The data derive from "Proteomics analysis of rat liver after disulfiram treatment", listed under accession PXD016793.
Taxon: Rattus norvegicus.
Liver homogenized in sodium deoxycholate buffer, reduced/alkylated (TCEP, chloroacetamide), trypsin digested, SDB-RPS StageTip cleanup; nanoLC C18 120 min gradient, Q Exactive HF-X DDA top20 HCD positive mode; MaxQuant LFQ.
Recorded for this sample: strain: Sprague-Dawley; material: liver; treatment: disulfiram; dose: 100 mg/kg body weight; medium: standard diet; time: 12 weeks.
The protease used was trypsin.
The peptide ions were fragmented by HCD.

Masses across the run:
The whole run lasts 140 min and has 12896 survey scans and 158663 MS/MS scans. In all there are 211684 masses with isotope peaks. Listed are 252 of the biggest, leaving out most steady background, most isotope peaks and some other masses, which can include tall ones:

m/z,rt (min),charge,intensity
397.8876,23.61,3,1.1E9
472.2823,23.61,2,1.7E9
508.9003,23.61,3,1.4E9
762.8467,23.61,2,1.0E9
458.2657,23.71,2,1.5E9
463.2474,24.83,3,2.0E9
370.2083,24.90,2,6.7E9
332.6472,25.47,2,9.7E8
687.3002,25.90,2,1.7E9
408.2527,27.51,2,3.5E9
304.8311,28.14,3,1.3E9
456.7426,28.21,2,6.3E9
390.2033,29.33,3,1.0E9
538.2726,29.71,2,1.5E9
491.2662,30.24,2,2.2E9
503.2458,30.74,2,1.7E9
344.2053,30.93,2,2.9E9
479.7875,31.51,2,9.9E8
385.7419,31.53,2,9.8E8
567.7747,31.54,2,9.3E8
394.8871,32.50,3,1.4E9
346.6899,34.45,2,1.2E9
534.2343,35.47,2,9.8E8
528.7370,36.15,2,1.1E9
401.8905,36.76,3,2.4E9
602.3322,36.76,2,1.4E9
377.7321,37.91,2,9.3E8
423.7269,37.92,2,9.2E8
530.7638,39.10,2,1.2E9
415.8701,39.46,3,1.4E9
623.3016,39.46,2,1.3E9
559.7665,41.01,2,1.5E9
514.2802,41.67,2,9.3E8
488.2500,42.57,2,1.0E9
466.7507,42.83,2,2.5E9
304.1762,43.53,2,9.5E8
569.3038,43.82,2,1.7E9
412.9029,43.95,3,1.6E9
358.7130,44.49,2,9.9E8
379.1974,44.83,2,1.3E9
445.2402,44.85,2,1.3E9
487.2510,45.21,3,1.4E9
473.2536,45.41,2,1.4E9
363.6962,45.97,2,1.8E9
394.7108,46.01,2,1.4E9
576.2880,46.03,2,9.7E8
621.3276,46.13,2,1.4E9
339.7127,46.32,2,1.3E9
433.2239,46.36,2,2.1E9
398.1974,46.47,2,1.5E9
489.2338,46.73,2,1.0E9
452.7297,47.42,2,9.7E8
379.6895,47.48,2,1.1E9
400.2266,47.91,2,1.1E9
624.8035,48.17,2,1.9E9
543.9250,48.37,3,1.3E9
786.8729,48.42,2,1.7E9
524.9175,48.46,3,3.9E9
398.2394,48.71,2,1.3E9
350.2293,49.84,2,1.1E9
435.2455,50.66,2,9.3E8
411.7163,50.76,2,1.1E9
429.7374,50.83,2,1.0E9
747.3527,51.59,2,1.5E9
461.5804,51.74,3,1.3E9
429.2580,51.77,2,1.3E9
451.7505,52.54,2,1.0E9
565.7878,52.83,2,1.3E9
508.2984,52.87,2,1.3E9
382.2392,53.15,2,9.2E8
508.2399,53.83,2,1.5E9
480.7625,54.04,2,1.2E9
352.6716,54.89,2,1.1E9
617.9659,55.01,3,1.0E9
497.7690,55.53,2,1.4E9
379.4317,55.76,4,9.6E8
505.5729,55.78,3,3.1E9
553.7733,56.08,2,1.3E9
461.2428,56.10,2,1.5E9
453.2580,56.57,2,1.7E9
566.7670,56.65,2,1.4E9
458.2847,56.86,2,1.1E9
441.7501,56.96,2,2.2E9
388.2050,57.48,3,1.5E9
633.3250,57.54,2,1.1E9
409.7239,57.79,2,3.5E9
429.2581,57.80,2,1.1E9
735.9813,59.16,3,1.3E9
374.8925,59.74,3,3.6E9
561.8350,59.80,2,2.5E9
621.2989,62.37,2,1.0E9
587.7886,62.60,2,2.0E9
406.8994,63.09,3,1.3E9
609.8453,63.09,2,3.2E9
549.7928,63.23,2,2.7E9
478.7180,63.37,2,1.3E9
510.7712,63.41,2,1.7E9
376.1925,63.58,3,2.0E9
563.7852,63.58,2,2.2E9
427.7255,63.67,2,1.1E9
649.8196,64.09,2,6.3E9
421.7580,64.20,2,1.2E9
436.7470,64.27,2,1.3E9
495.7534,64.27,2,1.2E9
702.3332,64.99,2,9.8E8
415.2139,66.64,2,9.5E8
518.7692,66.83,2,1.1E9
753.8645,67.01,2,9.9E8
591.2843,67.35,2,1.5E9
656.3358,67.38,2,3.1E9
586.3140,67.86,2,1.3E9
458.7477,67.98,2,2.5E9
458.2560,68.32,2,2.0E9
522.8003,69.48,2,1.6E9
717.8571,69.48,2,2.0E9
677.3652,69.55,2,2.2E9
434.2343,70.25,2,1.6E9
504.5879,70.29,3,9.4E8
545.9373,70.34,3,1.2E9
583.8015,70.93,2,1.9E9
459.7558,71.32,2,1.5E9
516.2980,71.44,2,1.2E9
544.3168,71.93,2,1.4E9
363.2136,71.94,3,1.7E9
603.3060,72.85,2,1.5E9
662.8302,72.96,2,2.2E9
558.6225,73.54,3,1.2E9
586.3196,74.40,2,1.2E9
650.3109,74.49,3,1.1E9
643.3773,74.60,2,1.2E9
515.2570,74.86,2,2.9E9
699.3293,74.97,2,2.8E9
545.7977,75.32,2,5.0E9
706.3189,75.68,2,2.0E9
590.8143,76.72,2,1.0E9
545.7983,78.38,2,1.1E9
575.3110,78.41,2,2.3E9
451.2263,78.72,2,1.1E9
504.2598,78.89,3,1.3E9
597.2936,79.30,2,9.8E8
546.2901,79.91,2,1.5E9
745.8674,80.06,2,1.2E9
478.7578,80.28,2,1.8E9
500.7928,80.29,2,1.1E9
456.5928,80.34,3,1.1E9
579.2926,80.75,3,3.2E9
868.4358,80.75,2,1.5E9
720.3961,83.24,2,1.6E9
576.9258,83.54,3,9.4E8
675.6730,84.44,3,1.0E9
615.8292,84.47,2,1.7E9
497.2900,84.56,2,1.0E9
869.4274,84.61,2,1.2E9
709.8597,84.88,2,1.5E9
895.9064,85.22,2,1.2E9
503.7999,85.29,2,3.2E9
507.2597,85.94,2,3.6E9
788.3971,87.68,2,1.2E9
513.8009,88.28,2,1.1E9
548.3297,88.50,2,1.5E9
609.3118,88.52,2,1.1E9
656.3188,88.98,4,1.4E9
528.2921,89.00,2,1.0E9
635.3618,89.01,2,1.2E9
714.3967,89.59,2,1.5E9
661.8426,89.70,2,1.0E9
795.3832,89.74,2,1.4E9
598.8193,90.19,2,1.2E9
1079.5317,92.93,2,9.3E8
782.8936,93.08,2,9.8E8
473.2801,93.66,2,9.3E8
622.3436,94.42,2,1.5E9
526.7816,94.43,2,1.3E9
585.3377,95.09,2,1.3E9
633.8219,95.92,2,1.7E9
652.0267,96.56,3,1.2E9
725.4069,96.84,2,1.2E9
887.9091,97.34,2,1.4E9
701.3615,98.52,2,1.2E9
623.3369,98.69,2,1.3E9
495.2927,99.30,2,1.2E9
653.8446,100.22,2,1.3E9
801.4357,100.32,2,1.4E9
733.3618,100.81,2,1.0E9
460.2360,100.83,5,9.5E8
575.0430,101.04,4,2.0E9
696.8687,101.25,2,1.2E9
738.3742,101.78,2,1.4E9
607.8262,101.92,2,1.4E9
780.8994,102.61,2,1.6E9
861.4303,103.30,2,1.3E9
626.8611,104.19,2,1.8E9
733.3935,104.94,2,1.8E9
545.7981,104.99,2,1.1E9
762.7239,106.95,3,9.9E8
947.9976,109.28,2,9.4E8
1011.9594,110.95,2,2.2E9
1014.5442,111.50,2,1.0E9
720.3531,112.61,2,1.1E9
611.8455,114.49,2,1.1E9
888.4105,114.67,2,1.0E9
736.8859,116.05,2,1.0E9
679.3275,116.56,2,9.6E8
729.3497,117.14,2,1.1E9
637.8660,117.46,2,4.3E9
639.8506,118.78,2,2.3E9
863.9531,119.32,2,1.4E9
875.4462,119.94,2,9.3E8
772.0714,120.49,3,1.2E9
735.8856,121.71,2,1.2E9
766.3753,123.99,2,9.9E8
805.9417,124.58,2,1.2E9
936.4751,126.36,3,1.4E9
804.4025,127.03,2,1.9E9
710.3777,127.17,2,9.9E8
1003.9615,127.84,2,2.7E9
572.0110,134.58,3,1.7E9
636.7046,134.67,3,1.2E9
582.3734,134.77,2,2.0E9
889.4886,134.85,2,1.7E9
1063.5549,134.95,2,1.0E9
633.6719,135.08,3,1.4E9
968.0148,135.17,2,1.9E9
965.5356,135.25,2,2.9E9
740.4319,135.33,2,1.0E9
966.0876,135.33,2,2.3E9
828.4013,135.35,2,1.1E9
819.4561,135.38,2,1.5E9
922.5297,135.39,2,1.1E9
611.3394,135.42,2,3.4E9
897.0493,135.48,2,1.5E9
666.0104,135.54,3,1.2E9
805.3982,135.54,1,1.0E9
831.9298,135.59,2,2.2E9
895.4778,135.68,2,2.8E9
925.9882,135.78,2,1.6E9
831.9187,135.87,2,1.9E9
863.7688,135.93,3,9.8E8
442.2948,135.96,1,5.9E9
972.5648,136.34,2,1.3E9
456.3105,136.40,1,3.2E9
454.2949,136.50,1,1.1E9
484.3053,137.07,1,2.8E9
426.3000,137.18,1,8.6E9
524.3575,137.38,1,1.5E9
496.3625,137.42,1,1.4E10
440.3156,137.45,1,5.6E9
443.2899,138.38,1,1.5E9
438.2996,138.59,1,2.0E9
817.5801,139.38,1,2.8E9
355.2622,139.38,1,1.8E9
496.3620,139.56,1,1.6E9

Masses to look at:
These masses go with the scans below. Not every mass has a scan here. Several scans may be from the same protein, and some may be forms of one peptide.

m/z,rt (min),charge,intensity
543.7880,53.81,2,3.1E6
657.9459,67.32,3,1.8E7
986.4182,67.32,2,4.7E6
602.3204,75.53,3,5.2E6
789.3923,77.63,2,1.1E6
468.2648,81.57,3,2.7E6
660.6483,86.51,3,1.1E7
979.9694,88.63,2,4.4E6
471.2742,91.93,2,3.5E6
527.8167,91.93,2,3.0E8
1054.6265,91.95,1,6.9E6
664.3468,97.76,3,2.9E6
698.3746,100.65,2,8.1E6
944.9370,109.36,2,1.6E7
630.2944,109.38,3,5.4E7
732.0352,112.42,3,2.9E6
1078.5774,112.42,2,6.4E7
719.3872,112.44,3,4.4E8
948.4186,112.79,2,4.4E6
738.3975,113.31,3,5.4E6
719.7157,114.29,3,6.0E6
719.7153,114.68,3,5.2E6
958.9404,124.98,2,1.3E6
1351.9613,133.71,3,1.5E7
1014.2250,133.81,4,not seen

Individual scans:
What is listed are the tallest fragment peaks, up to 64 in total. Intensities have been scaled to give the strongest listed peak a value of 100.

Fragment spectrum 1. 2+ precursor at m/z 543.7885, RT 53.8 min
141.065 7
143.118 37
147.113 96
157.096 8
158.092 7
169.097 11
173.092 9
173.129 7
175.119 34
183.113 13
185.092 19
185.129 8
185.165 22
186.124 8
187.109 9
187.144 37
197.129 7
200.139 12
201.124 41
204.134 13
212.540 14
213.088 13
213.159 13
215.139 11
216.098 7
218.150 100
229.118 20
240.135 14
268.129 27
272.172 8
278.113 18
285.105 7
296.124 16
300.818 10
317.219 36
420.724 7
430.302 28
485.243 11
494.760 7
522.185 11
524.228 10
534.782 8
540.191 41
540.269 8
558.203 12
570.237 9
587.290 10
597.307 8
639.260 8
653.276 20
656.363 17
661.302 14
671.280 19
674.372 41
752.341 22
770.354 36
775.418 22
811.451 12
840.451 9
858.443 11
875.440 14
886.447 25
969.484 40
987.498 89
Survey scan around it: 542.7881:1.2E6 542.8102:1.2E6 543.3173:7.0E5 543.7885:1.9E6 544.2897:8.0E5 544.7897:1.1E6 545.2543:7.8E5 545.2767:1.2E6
Peptide call: VET[-18.0106]TEDLVAK
Estimated confidence: 0.85
Protein: Electron transfer flavoprotein subunit beta (Etfb, Q68FU3)
Peak annotations:
- y1, 147.113
- int. T[-18.0106]T-CO, 157.096
- int. T[-18.0106]T, 185.092
- int. LV-CO, 185.165
- y2-H2O, 200.139
- a2, 201.124
- int. ET[-18.0106], 213.088
- int. LV, 213.159
- y2, 218.150
- b2, 229.118
- y3, 317.219
- y8-H2O++, 420.724
- y4, 430.302
- y9-H2O++, 485.243
- parent-H2O++, 534.782
- b6-H2O, 639.260
- y6-H2O, 656.363
- y6, 674.372
- b7-H2O, 752.341
- b7, 770.354
- y7, 775.418
- y8-H2O, 840.451
- y9-H2O, 969.484
- y9, 987.498

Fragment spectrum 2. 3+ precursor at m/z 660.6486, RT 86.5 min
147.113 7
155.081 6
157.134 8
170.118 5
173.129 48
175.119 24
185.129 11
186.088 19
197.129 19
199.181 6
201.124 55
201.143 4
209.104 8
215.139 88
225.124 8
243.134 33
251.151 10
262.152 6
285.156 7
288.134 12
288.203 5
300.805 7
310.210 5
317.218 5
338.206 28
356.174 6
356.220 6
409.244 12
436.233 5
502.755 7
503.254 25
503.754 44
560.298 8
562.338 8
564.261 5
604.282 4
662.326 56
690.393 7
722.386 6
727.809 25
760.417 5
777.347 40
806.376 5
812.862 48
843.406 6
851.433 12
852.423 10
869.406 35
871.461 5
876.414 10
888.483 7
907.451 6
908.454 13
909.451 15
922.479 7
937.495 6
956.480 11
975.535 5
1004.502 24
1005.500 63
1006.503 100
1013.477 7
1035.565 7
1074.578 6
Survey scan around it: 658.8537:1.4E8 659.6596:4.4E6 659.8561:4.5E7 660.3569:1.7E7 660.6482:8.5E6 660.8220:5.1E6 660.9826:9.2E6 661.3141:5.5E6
Peptide call: EIIAVSC[+57.0215]GPPQC[+57.0215]QETIR, carrying a sodium ion in place of a proton (+21.982 Da) at an undetermined site
Estimated confidence: 0.40
Protein: Electron transfer flavoprotein subunit beta (Etfb, Q68FU3), if the peptide is right
Peak annotations:
- int. GP, 155.081
- int. IA-CO, 157.134
- y1, 175.119
- int. IA, 185.129
- a2, 215.139
- b2-H2O, 225.124
- b2, 243.134
- y2, 288.203
- b3-H2O, 338.206
- b3, 356.220
- b4-H2O, 409.244
- y10++, 604.282
- y12++, 727.809
- y13++, 777.347
- y14++, 812.862
- y15++, 869.406
- b9-H2O, 909.451
- b10-H2O, 1006.503

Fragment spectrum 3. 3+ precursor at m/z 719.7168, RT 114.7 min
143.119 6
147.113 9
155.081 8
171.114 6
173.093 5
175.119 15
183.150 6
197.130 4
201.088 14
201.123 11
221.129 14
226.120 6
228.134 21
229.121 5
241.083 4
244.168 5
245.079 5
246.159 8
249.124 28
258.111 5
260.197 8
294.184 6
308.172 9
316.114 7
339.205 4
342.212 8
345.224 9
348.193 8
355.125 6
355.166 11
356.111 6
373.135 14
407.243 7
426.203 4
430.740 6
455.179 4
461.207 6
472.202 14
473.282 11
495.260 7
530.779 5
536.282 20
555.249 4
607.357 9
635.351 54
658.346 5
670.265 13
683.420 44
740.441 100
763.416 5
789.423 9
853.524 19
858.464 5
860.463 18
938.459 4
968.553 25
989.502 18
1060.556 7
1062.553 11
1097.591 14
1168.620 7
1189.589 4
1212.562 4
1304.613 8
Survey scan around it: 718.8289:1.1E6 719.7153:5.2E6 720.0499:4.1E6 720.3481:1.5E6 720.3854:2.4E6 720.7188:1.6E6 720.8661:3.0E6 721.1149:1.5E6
Peptide call: GIHVEVPGAEAEN[+0.9840]LGPLQVAR
Estimated confidence: 0.99
Protein: Electron transfer flavoprotein subunit beta (Etfb, Q68FU3)
Peak annotations:
- a2, 143.119
- int. PG, 155.081
- b2, 171.114
- int. AE-CO, 173.093
- y1, 175.119
- int. VP, 197.130
- int. AE, 201.088
- int. PGA, 226.120
- int. QV, 228.134
- int. EN[+0.9840], 245.079
- y2, 246.159
- int. GAE, 258.111
- b3, 308.172
- int. AEN[+0.9840], 316.114
- int. PLQ, 339.205
- y6++, 342.212
- y3, 345.224
- b4, 407.243
- b9++, 430.740
- y4, 473.282
- b10++, 495.260
- b11++, 530.779
- b5, 536.282
- a6, 607.357
- b6, 635.351
- y6, 683.420
- y7, 740.441
- b8, 789.423
- y8, 853.524
- b9, 860.463
- y9, 968.553
- b10, 989.502
- b11, 1060.556
- y10, 1097.591
- y11, 1168.620
- b12, 1189.589
- b13, 1304.613

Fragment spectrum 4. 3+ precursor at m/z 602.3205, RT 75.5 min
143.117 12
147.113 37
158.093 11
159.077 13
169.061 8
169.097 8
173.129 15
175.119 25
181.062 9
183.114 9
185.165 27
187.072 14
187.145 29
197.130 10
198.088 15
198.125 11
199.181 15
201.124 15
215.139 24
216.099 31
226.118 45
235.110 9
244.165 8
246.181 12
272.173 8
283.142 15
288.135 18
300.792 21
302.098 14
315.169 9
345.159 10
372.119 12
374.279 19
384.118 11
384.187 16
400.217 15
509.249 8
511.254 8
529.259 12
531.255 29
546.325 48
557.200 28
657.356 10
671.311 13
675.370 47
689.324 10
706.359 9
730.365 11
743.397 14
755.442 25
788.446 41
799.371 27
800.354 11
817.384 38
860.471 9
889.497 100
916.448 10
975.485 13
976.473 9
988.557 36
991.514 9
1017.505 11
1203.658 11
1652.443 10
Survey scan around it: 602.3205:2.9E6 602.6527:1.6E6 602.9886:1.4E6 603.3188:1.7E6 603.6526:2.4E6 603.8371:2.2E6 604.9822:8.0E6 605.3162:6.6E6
Peptide call: PQGTFASQVTLEGDKVK
Estimated confidence: 0.99
Protein: Electron transfer flavoprotein subunit beta (Etfb, Q68FU3)
Peak annotations:
- y1, 147.113
- int. GT, 159.077
- int. EG-H2O, 169.061
- int. VT-CO, 173.129
- int. VT-H2O, 183.114
- int. EG, 187.072
- int. TL-CO, 187.145
- int. TL-H2O, 197.130
- int. SQ-H2O, 198.088
- a2, 198.125
- int. VT, 201.124
- int. TL, 215.139
- int. SQ, 216.099
- b2, 226.118
- y2, 246.181
- b3, 283.142
- int. EGD, 302.098
- int. SQV, 315.169
- y3, 374.279
- b4, 384.187
- int. GDKV, 400.217
- b5, 531.255
- y5, 546.325
- y6-H2O, 657.356
- b7-H2O, 671.311
- y6, 675.370
- b7, 689.324
- y7, 788.446
- b8-H2O, 799.371
- b8-NH3, 800.354
- b8, 817.384
- y8, 889.497
- b9, 916.448
- y9, 988.557
- b10, 1017.505
- y11, 1203.658

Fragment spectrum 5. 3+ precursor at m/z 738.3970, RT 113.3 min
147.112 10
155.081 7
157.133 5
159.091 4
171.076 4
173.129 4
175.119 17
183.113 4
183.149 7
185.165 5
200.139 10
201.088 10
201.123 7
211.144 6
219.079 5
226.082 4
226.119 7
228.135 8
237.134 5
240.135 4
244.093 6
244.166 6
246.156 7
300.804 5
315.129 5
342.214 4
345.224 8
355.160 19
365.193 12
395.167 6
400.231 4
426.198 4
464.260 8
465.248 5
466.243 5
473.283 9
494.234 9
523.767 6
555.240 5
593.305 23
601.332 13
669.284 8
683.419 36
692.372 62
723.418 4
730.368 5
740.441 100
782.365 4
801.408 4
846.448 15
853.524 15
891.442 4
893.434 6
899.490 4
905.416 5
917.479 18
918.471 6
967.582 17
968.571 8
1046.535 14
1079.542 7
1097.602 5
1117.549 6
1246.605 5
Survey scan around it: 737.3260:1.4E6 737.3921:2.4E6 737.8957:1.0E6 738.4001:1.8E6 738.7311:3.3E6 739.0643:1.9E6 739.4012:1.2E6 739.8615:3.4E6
Peptide call: [+57.0215]-GIHVEVPGAEAENLGPLQVAR
Estimated confidence: 0.40
Other contenders: GIH[+57.0215]VEVPGAEAENLGPLQVAR (prob. 0.30)
Positional isomers that this scan does not fully resolve.
Protein: Electron transfer flavoprotein subunit beta (Etfb, Q68FU3), if the peptide is right
Peak annotations for the first candidate:
- int. PG, 155.081
- y1, 175.119
- int. PL-CO, 183.149
- a2, 200.139
- int. AE, 201.088
- int. PL, 211.144
- int. EN-H2O, 226.082
- int. PGA, 226.119
- b2, 228.135
- int. HV, 237.134
- int. EN, 244.093
- y2, 246.156
- int. AEN, 315.129
- y6++, 342.214
- y3, 345.224
- int. PGAE, 355.160
- b3, 365.193
- int. PGAEA, 426.198
- b4, 464.260
- int. HVEV, 465.248
- y4, 473.283
- b10++, 523.767
- int. PGAEAE, 555.240
- b5, 593.305
- y6, 683.419
- b6, 692.372
- y7-NH3, 723.418
- y7, 740.441
- b8, 846.448
- y8, 853.524
- b9, 917.479
- b10, 1046.535
- b12, 1246.605

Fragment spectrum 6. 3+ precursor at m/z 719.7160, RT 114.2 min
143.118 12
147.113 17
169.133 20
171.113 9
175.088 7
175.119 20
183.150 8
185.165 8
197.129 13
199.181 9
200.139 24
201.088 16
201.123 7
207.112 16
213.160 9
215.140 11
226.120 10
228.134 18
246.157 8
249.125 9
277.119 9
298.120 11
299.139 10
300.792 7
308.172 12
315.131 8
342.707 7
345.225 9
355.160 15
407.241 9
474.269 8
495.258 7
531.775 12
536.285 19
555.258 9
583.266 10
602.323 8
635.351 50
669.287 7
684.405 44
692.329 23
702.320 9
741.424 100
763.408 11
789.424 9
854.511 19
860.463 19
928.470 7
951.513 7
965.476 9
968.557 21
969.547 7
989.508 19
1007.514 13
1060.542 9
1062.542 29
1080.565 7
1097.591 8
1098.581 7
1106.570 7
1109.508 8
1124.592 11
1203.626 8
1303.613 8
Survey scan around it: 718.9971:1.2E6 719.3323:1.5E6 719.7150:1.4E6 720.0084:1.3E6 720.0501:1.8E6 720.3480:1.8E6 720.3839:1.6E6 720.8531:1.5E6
The same precursor as scan 3. A modification may sit on another residue here, which would move the fragments between the two sites. Shared peaks include that scan's b10, b10++, b11, y1, y2, y3, y9 and y10.
Peptide call: GIHVEVPGAEAENLGPLQ[+0.9840]VAR
Estimated confidence: 0.99
Protein: Electron transfer flavoprotein subunit beta (Etfb, Q68FU3)
Peak annotations:
- a2, 143.118
- int. VP-CO, 169.133
- b2, 171.113
- y1, 175.119
- int. VP, 197.129
- int. NL-CO, 200.139
- int. AE, 201.088
- int. PGA, 226.120
- int. NL, 228.134
- y2, 246.157
- b3, 308.172
- int. AEN, 315.131
- y6++, 342.707
- y3, 345.225
- int. PGAE, 355.160
- b4, 407.241
- y4, 474.269
- b10++, 495.258
- b5, 536.285
- b6, 635.351
- y6, 684.405
- y7, 741.424
- b8, 789.424
- y8, 854.511
- b9, 860.463
- y9, 968.557
- b10, 989.508
- b11, 1060.542
- y10-NH3, 1080.565
- y10, 1097.591

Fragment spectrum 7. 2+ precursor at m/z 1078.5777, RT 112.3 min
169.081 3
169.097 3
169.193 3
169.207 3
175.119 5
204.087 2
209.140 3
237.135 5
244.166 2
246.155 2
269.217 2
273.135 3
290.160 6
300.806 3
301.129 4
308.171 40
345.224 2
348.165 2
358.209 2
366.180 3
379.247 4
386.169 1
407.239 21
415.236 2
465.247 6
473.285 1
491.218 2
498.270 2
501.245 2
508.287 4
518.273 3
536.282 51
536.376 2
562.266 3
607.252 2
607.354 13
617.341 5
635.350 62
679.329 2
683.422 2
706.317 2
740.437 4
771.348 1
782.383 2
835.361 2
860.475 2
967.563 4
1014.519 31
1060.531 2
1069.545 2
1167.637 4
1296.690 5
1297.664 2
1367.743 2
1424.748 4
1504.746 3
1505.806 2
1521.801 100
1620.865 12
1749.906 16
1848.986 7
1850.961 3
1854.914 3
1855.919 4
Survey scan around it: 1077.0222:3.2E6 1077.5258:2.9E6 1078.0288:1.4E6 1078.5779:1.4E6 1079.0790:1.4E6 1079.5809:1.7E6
Compared with scan 6, the neutral mass is about 0.99 Da lighter. Recurring here: scan 6's b4, b5, b6, b9, b11, y1, y2 and y3. Shifted by that mass: that scan's y4 to 473.285, y6 to 683.422, y7 to 740.437, y9 to 967.563.
Peptide call: GIHVEVPGAEAENLGPLQVAR
Estimated confidence: 0.99
Protein: Electron transfer flavoprotein subunit beta (Etfb, Q68FU3)
Peak annotations:
- y1, 175.119
- int. HV-CO, 209.140
- int. HV, 237.135
- y2, 246.155
- b3-H2O, 290.160
- b3, 308.171
- y3, 345.224
- int. HVE-H2O, 348.165
- int. HVE, 366.180
- a4, 379.247
- b4, 407.239
- int. HVEV, 465.247
- y4, 473.285
- a5, 508.287
- b5-H2O, 518.273
- b5, 536.282
- a6, 607.354
- b6-H2O, 617.341
- b6, 635.350
- y6, 683.422
- y7, 740.437
- b9, 860.475
- y9, 967.563
- b11, 1060.531
- y11, 1167.637
- y12, 1296.690
- y13, 1367.743
- y14, 1424.748
- y15, 1521.801
- y16, 1620.865
- y17, 1749.906
- y18, 1848.986

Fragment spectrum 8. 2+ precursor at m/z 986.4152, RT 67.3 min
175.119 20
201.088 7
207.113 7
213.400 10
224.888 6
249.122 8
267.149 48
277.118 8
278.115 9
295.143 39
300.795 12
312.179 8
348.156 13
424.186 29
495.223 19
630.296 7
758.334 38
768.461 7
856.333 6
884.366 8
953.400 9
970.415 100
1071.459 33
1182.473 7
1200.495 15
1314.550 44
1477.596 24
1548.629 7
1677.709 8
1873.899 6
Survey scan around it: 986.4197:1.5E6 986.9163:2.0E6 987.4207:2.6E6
Peptide call: FFEAYNETPDGTQC[+57.0215]HR
Estimated confidence: 0.99
Protein: NADH dehydrogenase [ubiquinone] 1 alpha subcomplex subunit 11 (Ndufa11, Q80W89)
Peak annotations:
- y1, 175.119
- int. EA, 201.088
- int. FE-CO, 249.122
- a2, 267.149
- int. FE, 277.118
- int. YN, 278.115
- b2, 295.143
- y2, 312.179
- int. FEA, 348.156
- b3, 424.186
- b4, 495.223
- y6, 758.334
- y7-NH3, 856.333
- y8-NH3, 953.400
- y8, 970.415
- y9, 1071.459
- y10-H2O, 1182.473
- y10, 1200.495
- y11, 1314.550
- y12, 1477.596
- y13, 1548.629
- y14, 1677.709

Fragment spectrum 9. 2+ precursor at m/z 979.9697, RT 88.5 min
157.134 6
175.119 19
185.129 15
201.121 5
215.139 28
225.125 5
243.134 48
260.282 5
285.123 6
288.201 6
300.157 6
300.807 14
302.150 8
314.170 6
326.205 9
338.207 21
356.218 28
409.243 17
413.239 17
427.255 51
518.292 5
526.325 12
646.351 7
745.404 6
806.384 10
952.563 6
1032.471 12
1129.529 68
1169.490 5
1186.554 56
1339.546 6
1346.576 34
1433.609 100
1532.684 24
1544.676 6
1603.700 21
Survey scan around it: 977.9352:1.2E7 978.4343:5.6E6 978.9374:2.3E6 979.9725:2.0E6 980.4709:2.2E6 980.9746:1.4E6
Peptide call: EIIAVSC[+57.0215]GPPQ[+0.9840]C[+57.0215]QETIR
Estimated confidence: 0.95
Protein: Electron transfer flavoprotein subunit beta (Etfb, Q68FU3)
Peak annotations:
- int. IA-CO, 157.134
- y1, 175.119
- int. IA, 185.129
- a2, 215.139
- b2-H2O, 225.125
- b2, 243.134
- y2, 288.201
- b3-H2O, 338.207
- b3, 356.218
- b4-H2O, 409.243
- b4, 427.255
- y4, 518.292
- b5, 526.325
- y5, 646.351
- y6, 806.384
- y8, 1032.471
- y9, 1129.529
- y10, 1186.554
- y11, 1346.576
- y12, 1433.609
- y13, 1532.684
- y14, 1603.700

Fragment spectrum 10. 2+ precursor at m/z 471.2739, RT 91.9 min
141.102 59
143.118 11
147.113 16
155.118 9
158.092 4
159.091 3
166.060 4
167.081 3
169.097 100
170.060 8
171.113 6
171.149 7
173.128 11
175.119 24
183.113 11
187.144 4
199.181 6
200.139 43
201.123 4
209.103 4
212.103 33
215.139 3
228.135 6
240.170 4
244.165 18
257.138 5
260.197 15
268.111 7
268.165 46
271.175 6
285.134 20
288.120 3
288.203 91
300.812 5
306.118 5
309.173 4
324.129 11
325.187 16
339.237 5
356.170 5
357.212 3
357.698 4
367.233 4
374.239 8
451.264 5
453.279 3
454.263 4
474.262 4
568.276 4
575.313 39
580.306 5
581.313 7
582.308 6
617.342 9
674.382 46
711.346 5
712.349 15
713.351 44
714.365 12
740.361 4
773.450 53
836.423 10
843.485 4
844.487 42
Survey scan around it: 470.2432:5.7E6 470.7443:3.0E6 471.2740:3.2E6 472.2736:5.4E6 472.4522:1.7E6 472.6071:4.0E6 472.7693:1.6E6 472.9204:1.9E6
Peptide call: PAVVTADLR
Estimated confidence: 0.99
Protein: Electron transfer flavoprotein subunit beta (Etfb, Q68FU3)
Peak annotations:
- a2, 141.102
- int. AV-CO, 143.118
- y1-NH3, 158.092
- b2, 169.097
- int. AV, 171.113
- int. VT-CO, 173.128
- y1, 175.119
- int. VT-H2O, 183.113
- int. VT, 201.123
- a3, 240.170
- b3, 268.165
- y2-NH3, 271.175
- int. TAD, 288.120
- y2, 288.203
- a4, 339.237
- b4, 367.233
- y4, 474.262
- y5, 575.313
- y6, 674.382
- y7, 773.450
- y8, 844.487

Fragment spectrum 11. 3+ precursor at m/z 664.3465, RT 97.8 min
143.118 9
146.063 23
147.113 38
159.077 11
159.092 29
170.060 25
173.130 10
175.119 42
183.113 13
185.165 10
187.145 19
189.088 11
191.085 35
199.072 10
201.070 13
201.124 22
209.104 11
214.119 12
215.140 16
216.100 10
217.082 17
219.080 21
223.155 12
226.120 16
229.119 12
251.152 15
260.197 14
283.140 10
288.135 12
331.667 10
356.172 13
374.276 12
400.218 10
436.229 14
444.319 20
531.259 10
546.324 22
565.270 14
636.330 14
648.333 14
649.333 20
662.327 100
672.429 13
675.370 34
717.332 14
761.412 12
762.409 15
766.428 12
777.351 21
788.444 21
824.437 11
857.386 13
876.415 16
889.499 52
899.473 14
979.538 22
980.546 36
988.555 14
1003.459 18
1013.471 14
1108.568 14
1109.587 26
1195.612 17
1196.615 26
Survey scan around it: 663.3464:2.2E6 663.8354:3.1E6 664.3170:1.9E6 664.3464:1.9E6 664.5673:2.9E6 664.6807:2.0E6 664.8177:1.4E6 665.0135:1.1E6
Against scan 4, the neutral mass is about 186.08 Da heavier. Recurring here: that scan's y1, y3, y5, y6, y7, y8 and y9. Moved by the same mass: scan 4's b5 to 717.332 (b6 here), b8 to 1003.459 (b9 here).
Peptide call: WPQGTFASQVTLEGDKVK
Estimated confidence: 0.90
Protein: Electron transfer flavoprotein subunit beta (Etfb, Q68FU3)
Peak annotations:
- y1, 147.113
- imm W, 159.092
- int. PQG, 283.140
- y3, 374.276
- int. GDKV, 400.218
- int. PQGTF, 531.259
- y5, 546.324
- y6, 675.370
- b6, 717.332
- y7, 788.444
- b8-H2O, 857.386
- y8, 889.499
- y9, 988.555
- b9, 1003.459

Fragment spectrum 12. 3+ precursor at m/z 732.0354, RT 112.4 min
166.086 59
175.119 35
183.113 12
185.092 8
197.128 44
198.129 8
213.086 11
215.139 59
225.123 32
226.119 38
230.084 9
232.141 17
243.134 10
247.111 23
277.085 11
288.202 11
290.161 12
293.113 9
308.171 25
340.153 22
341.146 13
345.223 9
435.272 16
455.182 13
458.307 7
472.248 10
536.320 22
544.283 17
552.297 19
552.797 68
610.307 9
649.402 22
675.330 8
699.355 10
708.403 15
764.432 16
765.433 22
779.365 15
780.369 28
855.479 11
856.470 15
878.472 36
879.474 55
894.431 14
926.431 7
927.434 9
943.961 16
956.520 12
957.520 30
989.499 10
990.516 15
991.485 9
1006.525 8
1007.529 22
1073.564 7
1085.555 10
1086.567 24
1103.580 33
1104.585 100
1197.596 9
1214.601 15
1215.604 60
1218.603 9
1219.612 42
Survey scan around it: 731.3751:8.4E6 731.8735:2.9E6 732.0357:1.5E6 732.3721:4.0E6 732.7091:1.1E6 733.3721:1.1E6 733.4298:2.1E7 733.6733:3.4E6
Peptide call: GIHVEVPGAEAENLGPLQVAR with a calcium ion in place of two protons (+37.947 Da); the site is not settled
Estimated confidence: 0.30
Protein: Electron transfer flavoprotein subunit beta (Etfb, Q68FU3), if the peptide is right
Peak annotations:
- y1, 175.119
- b3-H2O, 290.161
- b3, 308.171
- y3, 345.223
- y19+++, 675.330
- y15++, 780.369
- y17++, 894.431
- y18++, 943.961
- b10, 989.499

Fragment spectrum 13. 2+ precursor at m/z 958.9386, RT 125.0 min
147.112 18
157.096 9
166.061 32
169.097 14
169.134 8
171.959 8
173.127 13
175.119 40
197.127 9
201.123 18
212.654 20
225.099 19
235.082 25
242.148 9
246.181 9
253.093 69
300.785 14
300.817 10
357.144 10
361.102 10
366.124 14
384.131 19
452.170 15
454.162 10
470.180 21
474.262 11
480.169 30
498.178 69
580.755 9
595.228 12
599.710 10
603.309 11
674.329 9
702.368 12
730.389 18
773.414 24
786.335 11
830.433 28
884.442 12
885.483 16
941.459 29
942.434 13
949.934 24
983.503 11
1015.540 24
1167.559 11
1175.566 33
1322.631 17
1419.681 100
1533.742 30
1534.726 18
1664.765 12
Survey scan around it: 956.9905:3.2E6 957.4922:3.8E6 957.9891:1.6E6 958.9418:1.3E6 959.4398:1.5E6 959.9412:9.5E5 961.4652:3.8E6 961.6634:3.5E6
Peptide call: [+27.9949]-HSMNPFC[+57.0215]EIAVEEAVR
Estimated confidence: 0.90
Protein: Electron transfer flavoprotein subunit beta (Etfb, Q68FU3)
Peak annotations:
- b1, 166.061
- y1, 175.119
- a2, 225.099
- b2-H2O, 235.082
- b2, 253.093
- b3-H2O, 366.124
- b3, 384.131
- a4, 470.180
- y4, 474.262
- b4-H2O, 480.169
- b4, 498.178
- b5, 595.228
- y5, 603.309
- y6, 702.368
- y7, 773.414
- parent-H2O++, 949.934
- y9, 1015.540
- y10, 1175.566
- y11, 1322.631
- y12, 1419.681
- y13, 1533.742
- y14, 1664.765

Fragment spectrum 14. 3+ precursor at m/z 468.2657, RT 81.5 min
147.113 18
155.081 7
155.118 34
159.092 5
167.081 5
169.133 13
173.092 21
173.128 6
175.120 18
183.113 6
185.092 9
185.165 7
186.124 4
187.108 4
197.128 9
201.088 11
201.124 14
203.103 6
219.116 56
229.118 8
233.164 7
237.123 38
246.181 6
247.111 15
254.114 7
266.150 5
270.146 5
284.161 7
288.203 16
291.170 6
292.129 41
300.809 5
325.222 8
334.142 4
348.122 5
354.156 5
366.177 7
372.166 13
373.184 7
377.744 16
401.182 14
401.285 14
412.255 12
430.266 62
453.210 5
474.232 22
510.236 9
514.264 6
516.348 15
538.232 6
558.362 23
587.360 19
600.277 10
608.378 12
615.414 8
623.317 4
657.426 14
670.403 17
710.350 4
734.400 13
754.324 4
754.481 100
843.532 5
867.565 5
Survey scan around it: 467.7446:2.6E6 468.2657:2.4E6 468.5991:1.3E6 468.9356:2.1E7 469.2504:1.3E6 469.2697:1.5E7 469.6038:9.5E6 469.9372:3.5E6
Peptide call: VETTEDLVAK[+57.0215]LK
Estimated confidence: 0.35
Other contenders: VETTEDLVAKLK[+57.0215] (prob. 0.05)
Positional isomers that this scan does not fully resolve.
Protein: Electron transfer flavoprotein subunit beta (Etfb, Q68FU3), if the peptide is right
Peak annotations for the first candidate:
- y1, 147.113
- a2, 201.124
- b2, 229.118
- y4, 516.348
- y5, 615.414
- y7, 843.532

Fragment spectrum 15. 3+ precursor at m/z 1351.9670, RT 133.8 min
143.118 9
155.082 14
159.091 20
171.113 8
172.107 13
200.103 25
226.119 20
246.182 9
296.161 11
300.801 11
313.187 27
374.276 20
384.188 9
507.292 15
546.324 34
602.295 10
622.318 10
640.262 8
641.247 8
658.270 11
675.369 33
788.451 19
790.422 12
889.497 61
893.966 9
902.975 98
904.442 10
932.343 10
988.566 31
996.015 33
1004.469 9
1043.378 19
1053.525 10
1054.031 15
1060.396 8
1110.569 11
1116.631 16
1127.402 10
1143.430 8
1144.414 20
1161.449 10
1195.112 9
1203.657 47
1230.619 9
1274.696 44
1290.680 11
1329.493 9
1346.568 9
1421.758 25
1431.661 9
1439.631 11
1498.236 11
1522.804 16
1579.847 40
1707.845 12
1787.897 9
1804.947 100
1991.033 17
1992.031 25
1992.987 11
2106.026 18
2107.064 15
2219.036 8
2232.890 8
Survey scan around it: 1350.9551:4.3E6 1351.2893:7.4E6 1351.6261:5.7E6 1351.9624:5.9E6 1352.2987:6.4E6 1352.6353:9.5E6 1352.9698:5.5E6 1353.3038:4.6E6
Compared with scan 11, this peptide measures about 2062.86 Da heavier. The peaks in common include scan 11's y3, y5, y6, y7, y8 and y9.
Peptide call: QAIDDDC[+57.0215]NQTGQM[+15.9949]TAGLLDWPQGTFASQVTLEGDKVK
Estimated confidence: 0.99
Protein: Electron transfer flavoprotein subunit beta (Etfb, Q68FU3)
Peak annotations:
- int. GL-CO, 143.118
- imm W, 159.091
- int. GL, 171.113
- a2, 172.107
- b2, 200.103
- int. PQ, 226.119
- y2, 246.182
- b3-NH3, 296.161
- b3, 313.187
- y3, 374.276
- int. PQGT, 384.188
- y5, 546.324
- int. PQGTFA, 602.295
- b6-H2O, 640.262
- b6-NH3, 641.247
- b6, 658.270
- y6, 675.369
- y7, 788.451
- y15++, 790.422
- y8, 889.497
- y17-H2O++, 893.966
- y17++, 902.975
- b8, 932.343
- y9, 988.566
- y18++, 996.015
- b9-NH3, 1043.378
- y19++, 1053.525
- y19++ M+1, 1054.031
- b9, 1060.396
- y10, 1116.631
- b10-H2O, 1143.430
- b10-NH3, 1144.414
- b10, 1161.449
- y22++, 1195.112
- y11, 1203.657
- y12, 1274.696
- b12-NH3, 1329.493
- y13, 1421.758
- y14, 1522.804
- y15, 1579.847
- y17-NH3, 1787.897
- y17, 1804.947
- y18, 1991.033
- y18 M+1, 1992.031
- y19, 2106.026
- b20-NH3, 2232.890

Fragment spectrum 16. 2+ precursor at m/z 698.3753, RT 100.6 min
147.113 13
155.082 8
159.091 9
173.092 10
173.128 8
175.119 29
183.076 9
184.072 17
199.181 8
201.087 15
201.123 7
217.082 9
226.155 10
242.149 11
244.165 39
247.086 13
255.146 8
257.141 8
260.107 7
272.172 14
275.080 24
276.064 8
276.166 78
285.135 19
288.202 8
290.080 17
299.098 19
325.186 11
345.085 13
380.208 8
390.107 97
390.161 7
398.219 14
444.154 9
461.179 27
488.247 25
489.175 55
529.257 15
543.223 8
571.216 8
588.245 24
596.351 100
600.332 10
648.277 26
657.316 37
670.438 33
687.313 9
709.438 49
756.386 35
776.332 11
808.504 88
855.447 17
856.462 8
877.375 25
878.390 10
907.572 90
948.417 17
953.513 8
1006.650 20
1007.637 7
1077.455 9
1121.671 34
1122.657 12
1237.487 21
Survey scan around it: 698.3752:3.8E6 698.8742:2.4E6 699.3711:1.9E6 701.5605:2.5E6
Peptide call: no reliable match
Part of the spectrum fits: HFIMQVVC[+57.0215]EATQC[+57.0215]PDTR [z=3] - y1 175.119, y2 276.166, b2 285.135, b3 398.219, y4 488.247, b4 529.257, y5 648.277, b5 657.316, b6 756.386, y6 776.332, y8 948.417, y10 1237.487

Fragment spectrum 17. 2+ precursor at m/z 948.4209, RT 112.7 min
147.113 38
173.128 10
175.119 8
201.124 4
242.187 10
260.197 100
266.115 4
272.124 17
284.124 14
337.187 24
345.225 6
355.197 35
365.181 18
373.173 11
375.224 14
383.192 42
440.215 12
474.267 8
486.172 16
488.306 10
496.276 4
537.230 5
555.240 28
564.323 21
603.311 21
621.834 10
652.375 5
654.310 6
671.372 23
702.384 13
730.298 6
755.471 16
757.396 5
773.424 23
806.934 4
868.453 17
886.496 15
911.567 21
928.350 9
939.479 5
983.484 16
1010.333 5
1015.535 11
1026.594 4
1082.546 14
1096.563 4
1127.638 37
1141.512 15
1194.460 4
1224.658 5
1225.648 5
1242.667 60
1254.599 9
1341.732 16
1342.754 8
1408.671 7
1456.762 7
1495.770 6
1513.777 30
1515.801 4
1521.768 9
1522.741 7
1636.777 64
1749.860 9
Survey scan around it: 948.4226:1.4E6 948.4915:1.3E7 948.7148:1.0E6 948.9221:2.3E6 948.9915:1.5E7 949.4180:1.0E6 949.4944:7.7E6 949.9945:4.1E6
Peptide call: HSM[+15.9949]NPFC[+47.9847]EIAVEEAVR
Estimated confidence: 0.40
Protein: Electron transfer flavoprotein subunit beta (Etfb, Q68FU3), if the peptide is right
Peak annotations:
- y1, 175.119
- y3, 345.225
- y4, 474.267
- b4, 486.172
- y5, 603.311
- y6, 702.384
- b6, 730.298
- y7, 773.424
- y8, 886.496
- b8, 1010.333
- y9, 1015.535
- b10, 1194.460

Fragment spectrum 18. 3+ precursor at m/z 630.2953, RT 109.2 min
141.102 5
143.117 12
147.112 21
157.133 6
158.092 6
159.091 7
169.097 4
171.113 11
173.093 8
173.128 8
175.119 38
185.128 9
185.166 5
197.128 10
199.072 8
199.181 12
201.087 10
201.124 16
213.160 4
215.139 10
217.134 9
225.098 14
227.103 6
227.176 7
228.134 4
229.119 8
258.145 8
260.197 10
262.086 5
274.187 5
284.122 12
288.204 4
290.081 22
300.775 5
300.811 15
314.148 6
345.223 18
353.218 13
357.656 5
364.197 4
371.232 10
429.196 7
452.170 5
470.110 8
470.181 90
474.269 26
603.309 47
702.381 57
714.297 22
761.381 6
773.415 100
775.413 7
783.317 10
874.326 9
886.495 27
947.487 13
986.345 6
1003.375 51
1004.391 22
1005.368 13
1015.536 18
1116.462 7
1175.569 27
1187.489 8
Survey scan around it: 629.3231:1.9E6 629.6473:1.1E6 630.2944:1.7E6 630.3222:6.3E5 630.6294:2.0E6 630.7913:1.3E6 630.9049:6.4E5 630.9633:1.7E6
Against scan 13, this peptide measures about 28.00 Da lighter. The peaks in common include scan 13's y1, y4, y5, y6, y7, y9 and y10. Shifted by that mass: that scan's b2 to 225.098, b4 to 470.181.
Peptide call: HSMNPFC[+57.0215]EIAVEEAVR
Estimated confidence: 0.99
Protein: Electron transfer flavoprotein subunit beta (Etfb, Q68FU3)
Peak annotations:
- int. AV-CO, 143.117
- int. IA-CO, 157.133
- y1-NH3, 158.092
- int. AV, 171.113
- int. EA-CO, 173.093
- y1, 175.119
- int. IA, 185.128
- int. EA, 201.087
- int. VE-CO, 201.124
- b2, 225.098
- int. VE, 229.119
- int. C[+57.0215]E-CO, 262.086
- y2, 274.187
- b5++, 284.122
- int. C[+57.0215]E, 290.081
- y3, 345.223
- b6++, 357.656
- int. AVEE, 429.196
- b4-H2O, 452.170
- b4, 470.181
- y4, 474.269
- y5, 603.309
- y6, 702.381
- b6, 714.297
- y7, 773.415
- b7, 874.326
- y8, 886.495
- b8-NH3, 986.345
- b8, 1003.375
- y9, 1015.536
- b9, 1116.462
- y10, 1175.569
- b10, 1187.489

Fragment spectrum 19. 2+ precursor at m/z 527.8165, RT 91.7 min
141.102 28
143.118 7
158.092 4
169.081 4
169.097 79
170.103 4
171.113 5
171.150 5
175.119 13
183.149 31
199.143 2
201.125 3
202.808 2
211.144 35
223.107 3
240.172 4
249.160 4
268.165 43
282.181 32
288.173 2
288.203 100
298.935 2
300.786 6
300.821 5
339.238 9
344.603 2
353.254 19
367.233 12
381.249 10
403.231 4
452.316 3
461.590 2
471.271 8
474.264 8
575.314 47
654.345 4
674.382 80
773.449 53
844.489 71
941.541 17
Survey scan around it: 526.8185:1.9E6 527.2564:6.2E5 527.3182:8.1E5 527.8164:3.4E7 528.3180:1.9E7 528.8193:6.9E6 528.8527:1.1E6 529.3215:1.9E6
Compared with scan 10, this peptide measures about 113.09 Da heavier. The two peak together, so the shorter may have broken off the longer in the ion source. The peaks in common include scan 10's y1, y2, y4, y5, y6, y7 and y8. Moved by the same mass: that scan's b2 to 282.181 (b3 here), b3 to 381.249 (b4 here).
Peptide call: LPAVVTADLR
Estimated confidence: 0.99
Protein: Electron transfer flavoprotein subunit beta (Etfb, Q68FU3)
Peak annotations:
- int. PA-CO, 141.102
- int. AV-CO, 143.118
- y1-NH3, 158.092
- int. PA, 169.097
- int. AV, 171.113
- int. VV-CO, 171.150
- y1, 175.119
- a2, 183.149
- int. VV, 199.143
- int. VT, 201.125
- b2, 211.144
- int. PAV, 268.165
- b3, 282.181
- y2, 288.203
- a4, 353.254
- int. PAVV, 367.233
- b4, 381.249
- y3, 403.231
- y9++, 471.271
- y4, 474.264
- y5, 575.314
- y6, 674.382
- y7, 773.449
- y8, 844.489
- y9, 941.541

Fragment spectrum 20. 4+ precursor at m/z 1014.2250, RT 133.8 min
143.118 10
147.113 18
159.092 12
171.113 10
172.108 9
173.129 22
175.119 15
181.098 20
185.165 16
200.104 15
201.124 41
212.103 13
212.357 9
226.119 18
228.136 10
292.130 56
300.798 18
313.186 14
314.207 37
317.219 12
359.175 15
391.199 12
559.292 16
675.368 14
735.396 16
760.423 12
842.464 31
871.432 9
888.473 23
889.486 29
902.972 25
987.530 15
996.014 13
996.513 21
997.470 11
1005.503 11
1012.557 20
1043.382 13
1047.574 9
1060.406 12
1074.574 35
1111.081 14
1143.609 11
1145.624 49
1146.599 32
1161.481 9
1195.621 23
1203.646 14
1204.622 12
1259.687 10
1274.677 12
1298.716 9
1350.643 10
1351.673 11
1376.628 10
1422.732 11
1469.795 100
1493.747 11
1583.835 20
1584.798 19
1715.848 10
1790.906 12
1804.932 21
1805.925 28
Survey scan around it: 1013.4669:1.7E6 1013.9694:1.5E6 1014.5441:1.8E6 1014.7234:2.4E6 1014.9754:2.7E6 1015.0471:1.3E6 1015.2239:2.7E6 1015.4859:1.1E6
The same neutral mass as scan 15, in a different charge state and at about the same time. The peaks in common include scan 15's b9, y6, y8, y11, y12, y17, y17++ and y18++.
Peptide call: QAIDDDC[+57.0215]NQTGQM[+15.9949]TAGLLDWPQGTFASQVTLEGDKVK
Estimated confidence: 0.90
Protein: Electron transfer flavoprotein subunit beta (Etfb, Q68FU3)
Peak annotations:
- y1, 147.113
- imm W, 159.092
- a2, 172.108
- b2, 200.104
- b3, 313.186
- y6, 675.368
- y8, 889.486
- y17++, 902.972
- y18++, 996.014
- y18++ M+1, 996.513
- b9-NH3, 1043.382
- b9, 1060.406
- y11, 1203.646
- y12, 1274.677
- y17, 1804.932
- y17 M+1, 1805.925

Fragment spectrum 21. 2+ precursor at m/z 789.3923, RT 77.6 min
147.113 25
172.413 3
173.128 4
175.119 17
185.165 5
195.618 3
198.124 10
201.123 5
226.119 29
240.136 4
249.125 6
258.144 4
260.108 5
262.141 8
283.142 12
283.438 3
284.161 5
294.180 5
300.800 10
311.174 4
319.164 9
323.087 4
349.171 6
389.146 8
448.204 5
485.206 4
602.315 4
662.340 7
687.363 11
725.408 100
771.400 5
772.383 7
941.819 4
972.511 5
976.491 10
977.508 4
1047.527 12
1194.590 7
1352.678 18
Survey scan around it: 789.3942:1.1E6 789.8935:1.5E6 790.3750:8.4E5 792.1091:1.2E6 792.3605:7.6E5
Against scan 4, this peptide measures about 227.17 Da lighter. Shared peaks include scan 4's b2, b3 and y1. Shifted by that mass: scan 4's y5 to 319.164 (y3 here), y6 to 448.204 (y4 here), y8 to 662.340 (y6 here), y11 to 976.491 (y9 here).
Peptide call: PQGTFASQVTLEGDK
Estimated confidence: 0.99
Protein: Electron transfer flavoprotein subunit beta (Etfb, Q68FU3)
Peak annotations:
- y1, 147.113
- a2, 198.124
- b2, 226.119
- y2, 262.141
- b3, 283.142
- y3, 319.164
- y4, 448.204
- y6, 662.340
- y9, 976.491
- y10, 1047.527
- y11, 1194.590
- y13, 1352.678

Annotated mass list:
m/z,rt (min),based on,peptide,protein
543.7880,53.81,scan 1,VET[-18.0106]TEDLVAK,Etfb
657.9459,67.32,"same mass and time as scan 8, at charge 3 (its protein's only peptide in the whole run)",FFEAYNETPDGTQC[+57.0215]HR,Ndufa11 (rests on one peptide)
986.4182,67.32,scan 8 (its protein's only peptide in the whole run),FFEAYNETPDGTQC[+57.0215]HR,Ndufa11 (rests on one peptide)
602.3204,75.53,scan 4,PQGTFASQVTLEGDKVK,Etfb
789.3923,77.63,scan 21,PQGTFASQVTLEGDK,Etfb
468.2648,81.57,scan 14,VETTEDLVAK[+57.0215]LK (only a guess),"Etfb, if the peptide is right"
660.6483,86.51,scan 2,"EIIAVSC[+57.0215]GPPQC[+57.0215]QETIR, carrying a sodium ion in place of a proton (+21.982 Da) at an undetermined site (only a guess)","Etfb, if the peptide is right"
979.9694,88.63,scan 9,EIIAVSC[+57.0215]GPPQ[+0.9840]C[+57.0215]QETIR,Etfb
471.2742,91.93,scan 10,PAVVTADLR,Etfb
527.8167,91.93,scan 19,LPAVVTADLR,Etfb
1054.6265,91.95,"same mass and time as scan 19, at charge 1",LPAVVTADLR,Etfb
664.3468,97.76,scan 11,WPQGTFASQVTLEGDKVK,Etfb
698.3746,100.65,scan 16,not assigned,-
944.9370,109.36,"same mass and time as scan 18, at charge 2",HSMNPFC[+57.0215]EIAVEEAVR,Etfb
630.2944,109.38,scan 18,HSMNPFC[+57.0215]EIAVEEAVR,Etfb
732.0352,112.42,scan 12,GIHVEVPGAEAENLGPLQVAR with a calcium ion in place of two protons (+37.947 Da); the site is not settled (only a guess),"Etfb, if the peptide is right"
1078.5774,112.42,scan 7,GIHVEVPGAEAENLGPLQVAR,Etfb
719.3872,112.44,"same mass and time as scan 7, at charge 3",GIHVEVPGAEAENLGPLQVAR,Etfb
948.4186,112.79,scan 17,HSM[+15.9949]NPFC[+47.9847]EIAVEEAVR (only a guess),"Etfb, if the peptide is right"
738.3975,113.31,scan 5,[+57.0215]-GIHVEVPGAEAENLGPLQVAR (only a guess),"Etfb, if the peptide is right"
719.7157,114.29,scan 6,GIHVEVPGAEAENLGPLQ[+0.9840]VAR,Etfb
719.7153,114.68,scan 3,GIHVEVPGAEAEN[+0.9840]LGPLQVAR,Etfb
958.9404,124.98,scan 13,[+27.9949]-HSMNPFC[+57.0215]EIAVEEAVR,Etfb
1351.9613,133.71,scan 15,QAIDDDC[+57.0215]NQTGQM[+15.9949]TAGLLDWPQGTFASQVTLEGDKVK,Etfb
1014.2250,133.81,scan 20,QAIDDDC[+57.0215]NQTGQM[+15.9949]TAGLLDWPQGTFASQVTLEGDKVK,Etfb

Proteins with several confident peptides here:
- Scans 1, 3, 4, 6, 7, 9, 10, 11, 13, 15, 18, 19, 20 and 21: 10 peptides of Electron transfer flavoprotein subunit beta (Etfb, Q68FU3). These scans cover residues 36-51, 60-76, 86-106, 125-161, 177-186 and 239-248 of its 255 residues. Scans 2, 5, 12, 14 and 17 may belong here too.